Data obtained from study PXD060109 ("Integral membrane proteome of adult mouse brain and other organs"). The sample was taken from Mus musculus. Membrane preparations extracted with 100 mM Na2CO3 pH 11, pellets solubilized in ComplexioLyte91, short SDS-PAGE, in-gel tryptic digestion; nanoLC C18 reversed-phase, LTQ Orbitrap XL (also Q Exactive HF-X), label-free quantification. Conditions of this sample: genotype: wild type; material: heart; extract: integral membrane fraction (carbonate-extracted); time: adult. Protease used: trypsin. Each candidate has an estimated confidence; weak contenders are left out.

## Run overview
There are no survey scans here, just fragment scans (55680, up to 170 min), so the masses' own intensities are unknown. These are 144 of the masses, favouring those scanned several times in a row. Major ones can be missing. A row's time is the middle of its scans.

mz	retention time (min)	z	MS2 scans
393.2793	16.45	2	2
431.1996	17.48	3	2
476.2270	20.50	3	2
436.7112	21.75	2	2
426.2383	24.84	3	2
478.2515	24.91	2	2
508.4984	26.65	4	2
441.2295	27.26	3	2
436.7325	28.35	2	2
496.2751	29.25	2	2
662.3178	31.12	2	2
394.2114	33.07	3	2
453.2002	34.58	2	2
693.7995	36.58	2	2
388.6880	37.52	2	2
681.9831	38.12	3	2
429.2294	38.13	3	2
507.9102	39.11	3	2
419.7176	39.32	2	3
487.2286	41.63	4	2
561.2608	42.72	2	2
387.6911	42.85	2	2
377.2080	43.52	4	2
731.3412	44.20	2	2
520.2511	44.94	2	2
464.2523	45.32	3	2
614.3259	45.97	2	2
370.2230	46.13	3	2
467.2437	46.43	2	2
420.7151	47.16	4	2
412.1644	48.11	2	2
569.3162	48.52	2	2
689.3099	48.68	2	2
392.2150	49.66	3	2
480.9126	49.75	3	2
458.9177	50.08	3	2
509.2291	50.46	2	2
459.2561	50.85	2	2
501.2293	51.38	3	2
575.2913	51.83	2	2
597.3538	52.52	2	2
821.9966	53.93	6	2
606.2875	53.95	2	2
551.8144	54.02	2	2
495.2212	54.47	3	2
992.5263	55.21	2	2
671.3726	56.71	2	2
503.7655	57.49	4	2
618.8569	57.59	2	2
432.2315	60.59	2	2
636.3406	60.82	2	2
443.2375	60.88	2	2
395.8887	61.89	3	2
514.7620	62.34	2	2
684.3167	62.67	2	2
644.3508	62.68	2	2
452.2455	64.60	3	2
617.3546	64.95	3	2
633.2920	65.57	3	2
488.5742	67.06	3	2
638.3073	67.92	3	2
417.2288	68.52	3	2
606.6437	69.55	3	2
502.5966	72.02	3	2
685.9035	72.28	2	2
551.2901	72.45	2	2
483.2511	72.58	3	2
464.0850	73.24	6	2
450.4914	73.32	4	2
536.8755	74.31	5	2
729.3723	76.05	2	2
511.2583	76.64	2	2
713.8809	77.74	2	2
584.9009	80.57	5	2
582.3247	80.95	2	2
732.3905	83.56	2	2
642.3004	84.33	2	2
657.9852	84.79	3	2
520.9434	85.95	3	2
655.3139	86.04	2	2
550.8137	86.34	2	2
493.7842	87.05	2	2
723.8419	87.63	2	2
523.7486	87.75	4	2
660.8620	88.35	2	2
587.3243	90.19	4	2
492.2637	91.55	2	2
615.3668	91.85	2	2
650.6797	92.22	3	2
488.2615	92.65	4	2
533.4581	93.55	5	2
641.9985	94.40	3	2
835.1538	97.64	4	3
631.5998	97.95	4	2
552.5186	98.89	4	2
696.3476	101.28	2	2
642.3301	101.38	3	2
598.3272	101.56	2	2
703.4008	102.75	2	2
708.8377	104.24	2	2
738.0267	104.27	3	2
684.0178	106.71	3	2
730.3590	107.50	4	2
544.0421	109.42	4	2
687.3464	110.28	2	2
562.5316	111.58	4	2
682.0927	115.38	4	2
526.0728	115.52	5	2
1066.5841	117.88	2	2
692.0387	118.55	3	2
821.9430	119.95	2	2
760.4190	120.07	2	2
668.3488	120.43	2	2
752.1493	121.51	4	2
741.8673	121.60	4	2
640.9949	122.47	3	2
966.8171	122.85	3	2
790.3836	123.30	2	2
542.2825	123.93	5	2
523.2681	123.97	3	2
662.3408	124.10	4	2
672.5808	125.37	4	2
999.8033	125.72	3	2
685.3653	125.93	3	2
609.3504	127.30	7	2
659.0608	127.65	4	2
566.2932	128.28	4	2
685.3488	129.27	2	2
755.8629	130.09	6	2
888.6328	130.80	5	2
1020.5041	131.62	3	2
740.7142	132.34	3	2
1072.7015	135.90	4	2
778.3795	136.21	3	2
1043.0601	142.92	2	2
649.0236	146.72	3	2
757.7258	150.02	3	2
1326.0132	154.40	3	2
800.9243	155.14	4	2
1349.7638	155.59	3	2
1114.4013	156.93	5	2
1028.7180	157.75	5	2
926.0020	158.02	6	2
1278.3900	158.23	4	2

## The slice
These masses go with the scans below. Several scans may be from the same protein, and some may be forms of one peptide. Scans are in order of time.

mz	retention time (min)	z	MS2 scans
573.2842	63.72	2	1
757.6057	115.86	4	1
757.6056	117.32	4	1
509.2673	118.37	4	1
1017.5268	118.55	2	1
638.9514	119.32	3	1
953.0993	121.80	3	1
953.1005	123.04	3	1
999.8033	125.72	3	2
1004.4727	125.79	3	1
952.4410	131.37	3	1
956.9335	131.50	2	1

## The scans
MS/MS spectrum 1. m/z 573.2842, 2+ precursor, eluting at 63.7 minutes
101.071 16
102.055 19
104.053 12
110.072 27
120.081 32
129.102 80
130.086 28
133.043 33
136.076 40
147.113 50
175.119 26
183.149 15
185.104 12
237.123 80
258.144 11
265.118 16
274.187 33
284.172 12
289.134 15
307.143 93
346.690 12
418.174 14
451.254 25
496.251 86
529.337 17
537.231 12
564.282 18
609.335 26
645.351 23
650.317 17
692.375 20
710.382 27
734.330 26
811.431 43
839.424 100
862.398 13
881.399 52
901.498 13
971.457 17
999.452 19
Candidate: [+27.9949]-RVPDITEC[+57.0215]K, 85%
Protein: NADH dehydrogenase [ubiquinone] 1 beta subcomplex subunit 10 (Ndufb10, Q9DCS9)
Assigned peaks:
* 147.113 = y1
* 307.143 = y2
* 537.231 = y4
* 650.317 = y5
* 862.398 = y7
* 185.104 = b1
* 284.172 = b2
* 496.251 = b4
* 609.335 = b5
* 710.382 = b6
* 839.424 = b7
* 999.452 = b8
* 129.102 = y1-H2O
* 130.086 = y1-NH3
* 289.134 = y2-H2O
* 418.174 = y3-H2O
* 692.375 = b6-H2O
* 346.690 = b6-H2O++
* 811.431 = a7
* 971.457 = a8
* 564.282 = prec-H2O++
* 102.055 = imm E
* 133.043 = imm C(cam)

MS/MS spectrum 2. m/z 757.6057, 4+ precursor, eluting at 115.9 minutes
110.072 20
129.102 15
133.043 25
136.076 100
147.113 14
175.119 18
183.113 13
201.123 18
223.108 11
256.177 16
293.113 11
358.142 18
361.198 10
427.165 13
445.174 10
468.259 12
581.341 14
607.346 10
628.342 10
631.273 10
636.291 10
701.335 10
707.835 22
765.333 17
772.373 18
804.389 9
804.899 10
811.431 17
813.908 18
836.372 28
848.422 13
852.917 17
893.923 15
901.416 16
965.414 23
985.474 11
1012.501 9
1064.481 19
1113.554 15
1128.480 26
Candidate: RVPDITEC[+71.0371]KEGDVLC[+57.0215]IYEAEM[+15.9949]QWR, 85%
Protein: NADH dehydrogenase [ubiquinone] 1 beta subcomplex subunit 10 (Ndufb10, Q9DCS9)
Assigned peaks:
* 175.119 = y1
* 361.198 = y2
* 636.291 = y4
* 765.333 = y5
* 836.372 = y6
* 965.414 = y7
* 1128.480 = y8
* 256.177 = b2
* 468.259 = b4
* 581.341 = b5
* 811.431 = b7
* 985.474 = b8
* 707.835 = b12++
* 813.908 = b14++
* 893.923 = b15++
* 701.335 = y5-CH4SO
* 772.373 = y6-CH4SO
* 901.416 = y7-CH4SO
* 1064.481 = y8-CH4SO
* 804.899 = b14-H2O++
* 293.113 = int(YE)
* 133.043 = imm C(cam)
* 136.076 = imm Y

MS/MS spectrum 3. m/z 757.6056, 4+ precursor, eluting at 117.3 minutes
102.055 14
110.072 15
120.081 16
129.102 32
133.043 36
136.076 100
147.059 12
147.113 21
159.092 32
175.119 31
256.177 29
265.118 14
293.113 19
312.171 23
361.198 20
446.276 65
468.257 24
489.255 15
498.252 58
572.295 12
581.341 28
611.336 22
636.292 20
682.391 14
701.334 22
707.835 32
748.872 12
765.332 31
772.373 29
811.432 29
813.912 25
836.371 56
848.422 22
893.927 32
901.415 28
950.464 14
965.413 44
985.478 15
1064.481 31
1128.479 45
The same precursor as scan 2. Recurring here: scan 2's b15++, y1, y2, y4, y5, y6, y7 and y8.
Candidate: RVPDITEC[+71.0371]KEGDVLC[+57.0215]IYEAEM[+15.9949]QWR, 90%
Protein: NADH dehydrogenase [ubiquinone] 1 beta subcomplex subunit 10 (Ndufb10, Q9DCS9)
Assigned peaks:
* 175.119 = y1
* 361.198 = y2
* 489.255 = y3
* 636.292 = y4
* 765.332 = y5
* 836.371 = y6
* 965.413 = y7
* 1128.479 = y8
* 256.177 = b2
* 468.257 = b4
* 581.341 = b5
* 682.391 = b6
* 811.432 = b7
* 985.478 = b8
* 707.835 = b12++
* 813.912 = b14++
* 893.927 = b15++
* 950.464 = b16++
* 572.295 = y4-CH4SO
* 701.334 = y5-CH4SO
* 772.373 = y6-CH4SO
* 901.415 = y7-CH4SO
* 1064.481 = y8-CH4SO
* 120.081 = b2-NH3++
* 265.118 = int(YE-CO)
* 293.113 = int(YE)
* 102.055 = imm E
* 133.043 = imm C(cam)
* 136.076 = imm Y
* 159.092 = imm W

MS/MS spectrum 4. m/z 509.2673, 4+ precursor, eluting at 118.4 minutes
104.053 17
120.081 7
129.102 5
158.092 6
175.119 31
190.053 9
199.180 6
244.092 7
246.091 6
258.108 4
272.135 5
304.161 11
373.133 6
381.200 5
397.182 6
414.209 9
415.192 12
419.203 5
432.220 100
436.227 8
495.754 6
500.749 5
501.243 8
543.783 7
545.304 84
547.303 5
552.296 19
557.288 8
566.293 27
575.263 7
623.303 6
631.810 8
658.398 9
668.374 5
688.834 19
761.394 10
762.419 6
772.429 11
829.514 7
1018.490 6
Candidate: RDFKVDQEIMNIIQER, 99%
Protein: NADH dehydrogenase [ubiquinone] 1 beta subcomplex subunit 10 (Ndufb10, Q9DCS9)
Assigned peaks:
* 175.119 = y1
* 304.161 = y2
* 432.220 = y3
* 545.304 = y4
* 772.429 = y6
* 272.135 = b2
* 419.203 = b3
* 547.303 = b4
* 761.394 = b6
* 381.200 = b6++
* 1018.490 = b8
* 566.293 = b9++
* 631.810 = b10++
* 688.834 = b11++
* 158.092 = y1-NH3
* 414.209 = y3-H2O
* 415.192 = y3-NH3
* 436.227 = b7-H2O++
* 500.749 = b8-H2O++
* 557.288 = b9-H2O++
* 623.303 = b10-NH3++
* 244.092 = int(DQ)
* 246.091 = int(MN)
* 258.108 = int(QE)
* 373.133 = int(DQE)
* 104.053 = imm M
* 120.081 = imm F

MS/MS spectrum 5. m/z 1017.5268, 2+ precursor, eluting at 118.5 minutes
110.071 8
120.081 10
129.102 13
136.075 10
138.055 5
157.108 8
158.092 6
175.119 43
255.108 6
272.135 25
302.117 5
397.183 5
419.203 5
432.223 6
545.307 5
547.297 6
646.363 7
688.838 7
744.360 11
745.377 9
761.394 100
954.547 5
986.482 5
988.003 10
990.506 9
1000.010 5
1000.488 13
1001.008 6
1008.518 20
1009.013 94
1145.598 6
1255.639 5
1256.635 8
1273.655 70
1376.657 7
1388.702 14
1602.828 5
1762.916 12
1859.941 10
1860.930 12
The same neutral mass as scan 4, in a different charge state and at about the same time. Shared peaks include that scan's b2, b3, b4, b6, b11++, y1, y3 and y4.
Candidate: RDFKVDQEIMNIIQER, 99%
Protein: NADH dehydrogenase [ubiquinone] 1 beta subcomplex subunit 10 (Ndufb10, Q9DCS9)
Assigned peaks:
* 175.119 = y1
* 432.223 = y3
* 545.307 = y4
* 1145.598 = y9
* 1273.655 = y10
* 1762.916 = y14
* 272.135 = b2
* 419.203 = b3
* 547.297 = b4
* 646.363 = b5
* 761.394 = b6
* 1376.657 = b11
* 688.838 = b11++
* 745.377 = b12++
* 1602.828 = b13
* 1859.941 = b15
* 157.108 = y1-H2O
* 158.092 = y1-NH3
* 1255.639 = y10-H2O
* 1256.635 = y10-NH3
* 1860.930 = y15-NH3
* 255.108 = b2-NH3
* 744.360 = b6-NH3
* 1000.488 = b8-H2O
* 1008.518 = prec-H2O++
* 1009.013 = prec-NH3++
* 120.081 = imm F

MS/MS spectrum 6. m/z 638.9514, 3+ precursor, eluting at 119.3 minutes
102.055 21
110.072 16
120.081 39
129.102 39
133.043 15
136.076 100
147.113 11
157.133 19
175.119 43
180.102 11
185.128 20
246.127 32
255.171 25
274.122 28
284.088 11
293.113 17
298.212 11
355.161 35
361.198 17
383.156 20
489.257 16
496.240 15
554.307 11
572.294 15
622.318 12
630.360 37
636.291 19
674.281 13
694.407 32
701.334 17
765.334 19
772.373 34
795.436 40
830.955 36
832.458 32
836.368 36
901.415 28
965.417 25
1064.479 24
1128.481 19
Relative to scan 3, the neutral mass is about 1112.56 Da lighter. Recurring here: scan 3's y1, y2, y3, y4, y5, y6, y7 and y8.
Candidate: EGDVLC[+57.0215]IYEAEM[+15.9949]QWR, 99%
Protein: NADH dehydrogenase [ubiquinone] 1 beta subcomplex subunit 10 (Ndufb10, Q9DCS9)
Assigned peaks:
* 175.119 = y1
* 361.198 = y2
* 489.257 = y3
* 636.291 = y4
* 765.334 = y5
* 836.368 = y6
* 965.417 = y7
* 1128.481 = y8
* 674.281 = b6
* 572.294 = y4-CH4SO
* 701.334 = y5-CH4SO
* 772.373 = y6-CH4SO
* 901.415 = y7-CH4SO
* 1064.479 = y8-CH4SO
* 284.088 = b3-H2O
* 383.156 = b4-H2O
* 496.240 = b5-H2O
* 102.055 = a1
* 133.043 = imm C(cam)
* 136.076 = imm Y

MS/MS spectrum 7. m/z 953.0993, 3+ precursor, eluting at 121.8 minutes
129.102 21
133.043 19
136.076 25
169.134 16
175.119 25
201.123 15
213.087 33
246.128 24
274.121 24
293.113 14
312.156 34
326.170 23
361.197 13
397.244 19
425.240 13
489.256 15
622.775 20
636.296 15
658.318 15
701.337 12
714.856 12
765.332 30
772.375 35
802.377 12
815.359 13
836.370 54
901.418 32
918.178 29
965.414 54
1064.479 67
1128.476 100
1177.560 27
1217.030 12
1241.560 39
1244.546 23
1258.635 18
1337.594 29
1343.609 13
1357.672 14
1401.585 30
Relative to scan 6, the neutral mass is about 942.44 Da heavier. Shared peaks include that scan's y1, y2, y3, y4, y5, y6, y7 and y8.
Candidate: VPDITEC[+57.0215]KEGDVLC[+57.0215]IYEAEM[+15.9949]QWR, 99%
Protein: NADH dehydrogenase [ubiquinone] 1 beta subcomplex subunit 10 (Ndufb10, Q9DCS9)
Assigned peaks:
* 175.119 = y1
* 361.197 = y2
* 489.256 = y3
* 636.296 = y4
* 765.332 = y5
* 836.370 = y6
* 965.414 = y7
* 1128.476 = y8
* 1241.560 = y9
* 1401.585 = y10
* 1217.030 = y19++
* 312.156 = b3
* 425.240 = b4
* 815.359 = b7
* 1244.546 = b11
* 622.775 = b11++
* 1343.609 = b12
* 701.337 = y5-CH4SO
* 772.375 = y6-CH4SO
* 901.418 = y7-CH4SO
* 1064.479 = y8-CH4SO
* 1177.560 = y9-CH4SO
* 1337.594 = y10-CH4SO
* 169.134 = a2
* 397.244 = a4
* 213.087 = int(PD)
* 246.128 = int(LC[+57.0215]-CO)
* 274.121 = int(LC[+57.0215])
* 293.113 = int(YE)
* 326.170 = int(PDI)
* 133.043 = imm C(cam)
* 136.076 = imm Y

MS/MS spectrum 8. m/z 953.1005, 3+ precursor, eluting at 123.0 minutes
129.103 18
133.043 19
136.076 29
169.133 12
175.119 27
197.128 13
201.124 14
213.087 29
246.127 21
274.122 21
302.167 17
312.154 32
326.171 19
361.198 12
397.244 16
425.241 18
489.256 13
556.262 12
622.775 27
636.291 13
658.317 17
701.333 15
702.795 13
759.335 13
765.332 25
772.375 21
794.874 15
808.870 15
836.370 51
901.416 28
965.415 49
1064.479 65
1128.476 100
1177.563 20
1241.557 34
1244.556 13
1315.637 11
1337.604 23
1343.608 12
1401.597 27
Same precursor as scan 7. Shared peaks include scan 7's y3, y4, y5, y6, y7, y8, y9 and y10.
Candidate: VPDITEC[+57.0215]KEGDVLC[+57.0215]IYEAEM[+15.9949]QWR, 99%
Protein: NADH dehydrogenase [ubiquinone] 1 beta subcomplex subunit 10 (Ndufb10, Q9DCS9)
Assigned peaks:
* 175.119 = y1
* 361.198 = y2
* 489.256 = y3
* 636.291 = y4
* 765.332 = y5
* 836.370 = y6
* 965.415 = y7
* 1128.476 = y8
* 1241.557 = y9
* 1401.597 = y10
* 197.128 = b2
* 312.154 = b3
* 425.241 = b4
* 1244.556 = b11
* 622.775 = b11++
* 1343.608 = b12
* 808.870 = b14++
* 701.333 = y5-CH4SO
* 772.375 = y6-CH4SO
* 901.416 = y7-CH4SO
* 1064.479 = y8-CH4SO
* 1177.563 = y9-CH4SO
* 556.262 = b10-H2O++
* 169.133 = a2
* 397.244 = a4
* 213.087 = int(PD)
* 246.127 = int(LC[+57.0215]-CO)
* 274.122 = int(LC[+57.0215])
* 326.171 = int(PDI)
* 133.043 = imm C(cam)
* 136.076 = imm Y

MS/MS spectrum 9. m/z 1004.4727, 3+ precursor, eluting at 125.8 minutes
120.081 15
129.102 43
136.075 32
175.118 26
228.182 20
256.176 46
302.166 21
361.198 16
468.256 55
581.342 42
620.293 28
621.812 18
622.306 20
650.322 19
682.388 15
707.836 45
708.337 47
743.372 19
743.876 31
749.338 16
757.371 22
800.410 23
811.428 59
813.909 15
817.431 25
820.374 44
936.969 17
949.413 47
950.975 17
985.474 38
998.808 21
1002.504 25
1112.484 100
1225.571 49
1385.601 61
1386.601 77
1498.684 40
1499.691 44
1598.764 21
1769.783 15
Compared with scan 3, the neutral mass is about 16.00 Da lighter. Shared peaks include that scan's b5, b6, b7, b8, b12++, b14++, y1 and y2. Moved by the same mass: that scan's y4 to 620.293, y5 to 749.338, y6 to 820.374, y7 to 949.413, y8 to 1112.484.
Candidate: RVPDITEC[+71.0371]KEGDVLC[+57.0215]IYEAEMQWR, 90%
Protein: NADH dehydrogenase [ubiquinone] 1 beta subcomplex subunit 10 (Ndufb10, Q9DCS9)
Assigned peaks:
* 175.118 = y1
* 361.198 = y2
* 620.293 = y4
* 749.338 = y5
* 820.374 = y6
* 949.413 = y7
* 1112.484 = y8
* 1225.571 = y9
* 1385.601 = y10
* 1498.684 = y11
* 1769.783 = y14
* 256.176 = b2
* 468.256 = b4
* 581.342 = b5
* 682.388 = b6
* 811.428 = b7
* 985.474 = b8
* 621.812 = b10++
* 650.322 = b11++
* 707.836 = b12++
* 757.371 = b13++
* 813.909 = b14++
* 120.081 = b2-NH3++
* 228.182 = a2
* 998.808 = prec-NH3+++
* 136.075 = imm Y
* 708.337 = b12++ M+1
* 1386.601 = y10 M+1
* 1499.691 = y11 M+1

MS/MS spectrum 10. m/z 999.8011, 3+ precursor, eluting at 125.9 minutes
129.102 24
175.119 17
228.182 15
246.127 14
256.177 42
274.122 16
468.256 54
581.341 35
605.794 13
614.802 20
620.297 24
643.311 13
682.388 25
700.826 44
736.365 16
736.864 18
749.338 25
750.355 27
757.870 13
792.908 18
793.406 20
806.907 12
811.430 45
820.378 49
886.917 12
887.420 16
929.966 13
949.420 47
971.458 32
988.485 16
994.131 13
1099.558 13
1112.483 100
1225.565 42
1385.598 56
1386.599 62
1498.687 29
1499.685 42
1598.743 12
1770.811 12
Relative to scan 9, the neutral mass is about 14.01 Da lighter. The peaks in common include that scan's y4, y5, y6, y7, y8, y9, y10 and y11. Moved by the same mass, divided by the ion's charge: that scan's b8 to 971.458, b10++ to 614.802, b11++ to 643.311, b12++ to 700.826, b13++ to 750.355.
Candidate: RVPDITEC[+57.0215]KEGDVLC[+57.0215]IYEAEMQWR, 99%
Protein: NADH dehydrogenase [ubiquinone] 1 beta subcomplex subunit 10 (Ndufb10, Q9DCS9)
Assigned peaks:
* 175.119 = y1
* 620.297 = y4
* 749.338 = y5
* 820.378 = y6
* 949.420 = y7
* 1112.483 = y8
* 1225.565 = y9
* 1385.598 = y10
* 1498.687 = y11
* 256.177 = b2
* 468.256 = b4
* 581.341 = b5
* 682.388 = b6
* 811.430 = b7
* 971.458 = b8
* 1099.558 = b9
* 614.802 = b10++
* 643.311 = b11++
* 700.826 = b12++
* 750.355 = b13++
* 806.907 = b14++
* 886.917 = b15++
* 605.794 = b10-H2O++
* 228.182 = a2
* 994.131 = prec-NH3+++
* 246.127 = int(LC[+57.0215]-CO)
* 274.122 = int(LC[+57.0215])
* 887.420 = b15++ M+1
* 1386.599 = y10 M+1
* 1499.685 = y11 M+1

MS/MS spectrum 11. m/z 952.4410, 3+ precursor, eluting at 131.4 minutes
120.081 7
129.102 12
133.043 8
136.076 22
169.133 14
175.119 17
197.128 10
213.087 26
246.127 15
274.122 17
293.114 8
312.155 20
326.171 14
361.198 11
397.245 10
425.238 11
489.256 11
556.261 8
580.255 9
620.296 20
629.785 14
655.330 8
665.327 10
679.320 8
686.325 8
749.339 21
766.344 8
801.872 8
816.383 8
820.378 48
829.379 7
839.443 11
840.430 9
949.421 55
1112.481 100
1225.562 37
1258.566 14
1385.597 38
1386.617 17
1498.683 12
Compared with scan 9, the neutral mass is about 156.10 Da lighter. Shared peaks include that scan's y4, y5, y6, y7, y8, y9, y10 and y11. Shifted by that mass, divided by the ion's charge: scan 9's b4 to 312.155 (b3 here), b5 to 425.238 (b4 here), b7 to 655.330 (b6 here), b8 to 829.379 (b7 here), b12++ to 629.785 (b11++ here).
Candidate: VPDITEC[+71.0371]KEGDVLC[+57.0215]IYEAEMQWR, 85%
Protein: NADH dehydrogenase [ubiquinone] 1 beta subcomplex subunit 10 (Ndufb10, Q9DCS9)
Assigned peaks:
* 175.119 = y1
* 361.198 = y2
* 489.256 = y3
* 620.296 = y4
* 749.339 = y5
* 820.378 = y6
* 949.421 = y7
* 1112.481 = y8
* 1225.562 = y9
* 1385.597 = y10
* 1498.683 = y11
* 197.128 = b2
* 312.155 = b3
* 425.238 = b4
* 655.330 = b6
* 829.379 = b7
* 1258.566 = b11
* 629.785 = b11++
* 679.320 = b12++
* 169.133 = a2
* 397.245 = a4
* 213.087 = int(PD)
* 246.127 = int(LC[+57.0215]-CO)
* 274.122 = int(LC[+57.0215])
* 293.114 = int(YE)
* 326.171 = int(PDI)
* 556.261 = int(PDITE)
* 133.043 = imm C(cam)
* 136.076 = imm Y

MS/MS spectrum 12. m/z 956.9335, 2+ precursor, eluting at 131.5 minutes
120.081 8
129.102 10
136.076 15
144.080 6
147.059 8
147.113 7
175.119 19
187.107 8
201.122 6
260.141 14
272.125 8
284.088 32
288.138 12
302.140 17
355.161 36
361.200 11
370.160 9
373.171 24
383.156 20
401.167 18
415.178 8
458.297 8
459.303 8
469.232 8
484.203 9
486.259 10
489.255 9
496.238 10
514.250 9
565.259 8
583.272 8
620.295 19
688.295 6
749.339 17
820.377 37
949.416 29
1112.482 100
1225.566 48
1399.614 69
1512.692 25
Compared with scan 11, this peptide measures about 942.45 Da lighter. Shared peaks include scan 11's y2, y3, y4, y5, y6, y7, y8 and y9.
Candidate: EGDVLC[+71.0371]IYEAEMQWR, 90%
Protein: NADH dehydrogenase [ubiquinone] 1 beta subcomplex subunit 10 (Ndufb10, Q9DCS9)
Assigned peaks:
* 175.119 = y1
* 361.200 = y2
* 489.255 = y3
* 620.295 = y4
* 749.339 = y5
* 820.377 = y6
* 949.416 = y7
* 1112.482 = y8
* 1225.566 = y9
* 1399.614 = y10
* 1512.692 = y11
* 401.167 = b4
* 514.250 = b5
* 688.295 = b6
* 284.088 = b3-H2O
* 383.156 = b4-H2O
* 496.238 = b5-H2O
* 373.171 = a4
* 486.259 = a5
* 260.141 = int(LC[+71.0371]-CO)
* 272.125 = int(GDV)
* 288.138 = int(LC[+71.0371])
* 136.076 = imm Y

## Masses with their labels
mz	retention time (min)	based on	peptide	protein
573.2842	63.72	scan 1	[+27.9949]-RVPDITEC[+57.0215]K	Ndufb10
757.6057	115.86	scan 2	RVPDITEC[+71.0371]KEGDVLC[+57.0215]IYEAEM[+15.9949]QWR	Ndufb10
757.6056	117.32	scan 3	RVPDITEC[+71.0371]KEGDVLC[+57.0215]IYEAEM[+15.9949]QWR	Ndufb10
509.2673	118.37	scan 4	RDFKVDQEIMNIIQER	Ndufb10
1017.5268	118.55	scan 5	RDFKVDQEIMNIIQER	Ndufb10
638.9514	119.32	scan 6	EGDVLC[+57.0215]IYEAEM[+15.9949]QWR	Ndufb10
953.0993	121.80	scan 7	VPDITEC[+57.0215]KEGDVLC[+57.0215]IYEAEM[+15.9949]QWR	Ndufb10
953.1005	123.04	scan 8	VPDITEC[+57.0215]KEGDVLC[+57.0215]IYEAEM[+15.9949]QWR	Ndufb10
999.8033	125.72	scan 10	RVPDITEC[+57.0215]KEGDVLC[+57.0215]IYEAEMQWR	Ndufb10
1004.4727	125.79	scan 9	RVPDITEC[+71.0371]KEGDVLC[+57.0215]IYEAEMQWR	Ndufb10
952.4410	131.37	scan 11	VPDITEC[+71.0371]KEGDVLC[+57.0215]IYEAEMQWR	Ndufb10
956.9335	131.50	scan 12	EGDVLC[+71.0371]IYEAEMQWR	Ndufb10

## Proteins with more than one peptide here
- Scans 1, 2, 3, 4, 5, 6, 7, 8, 9, 10, 11 and 12: 5 peptides of NADH dehydrogenase [ubiquinone] 1 beta subcomplex subunit 10 (Ndufb10, Q9DCS9). These scans cover residues 70-109 of its 176 residues.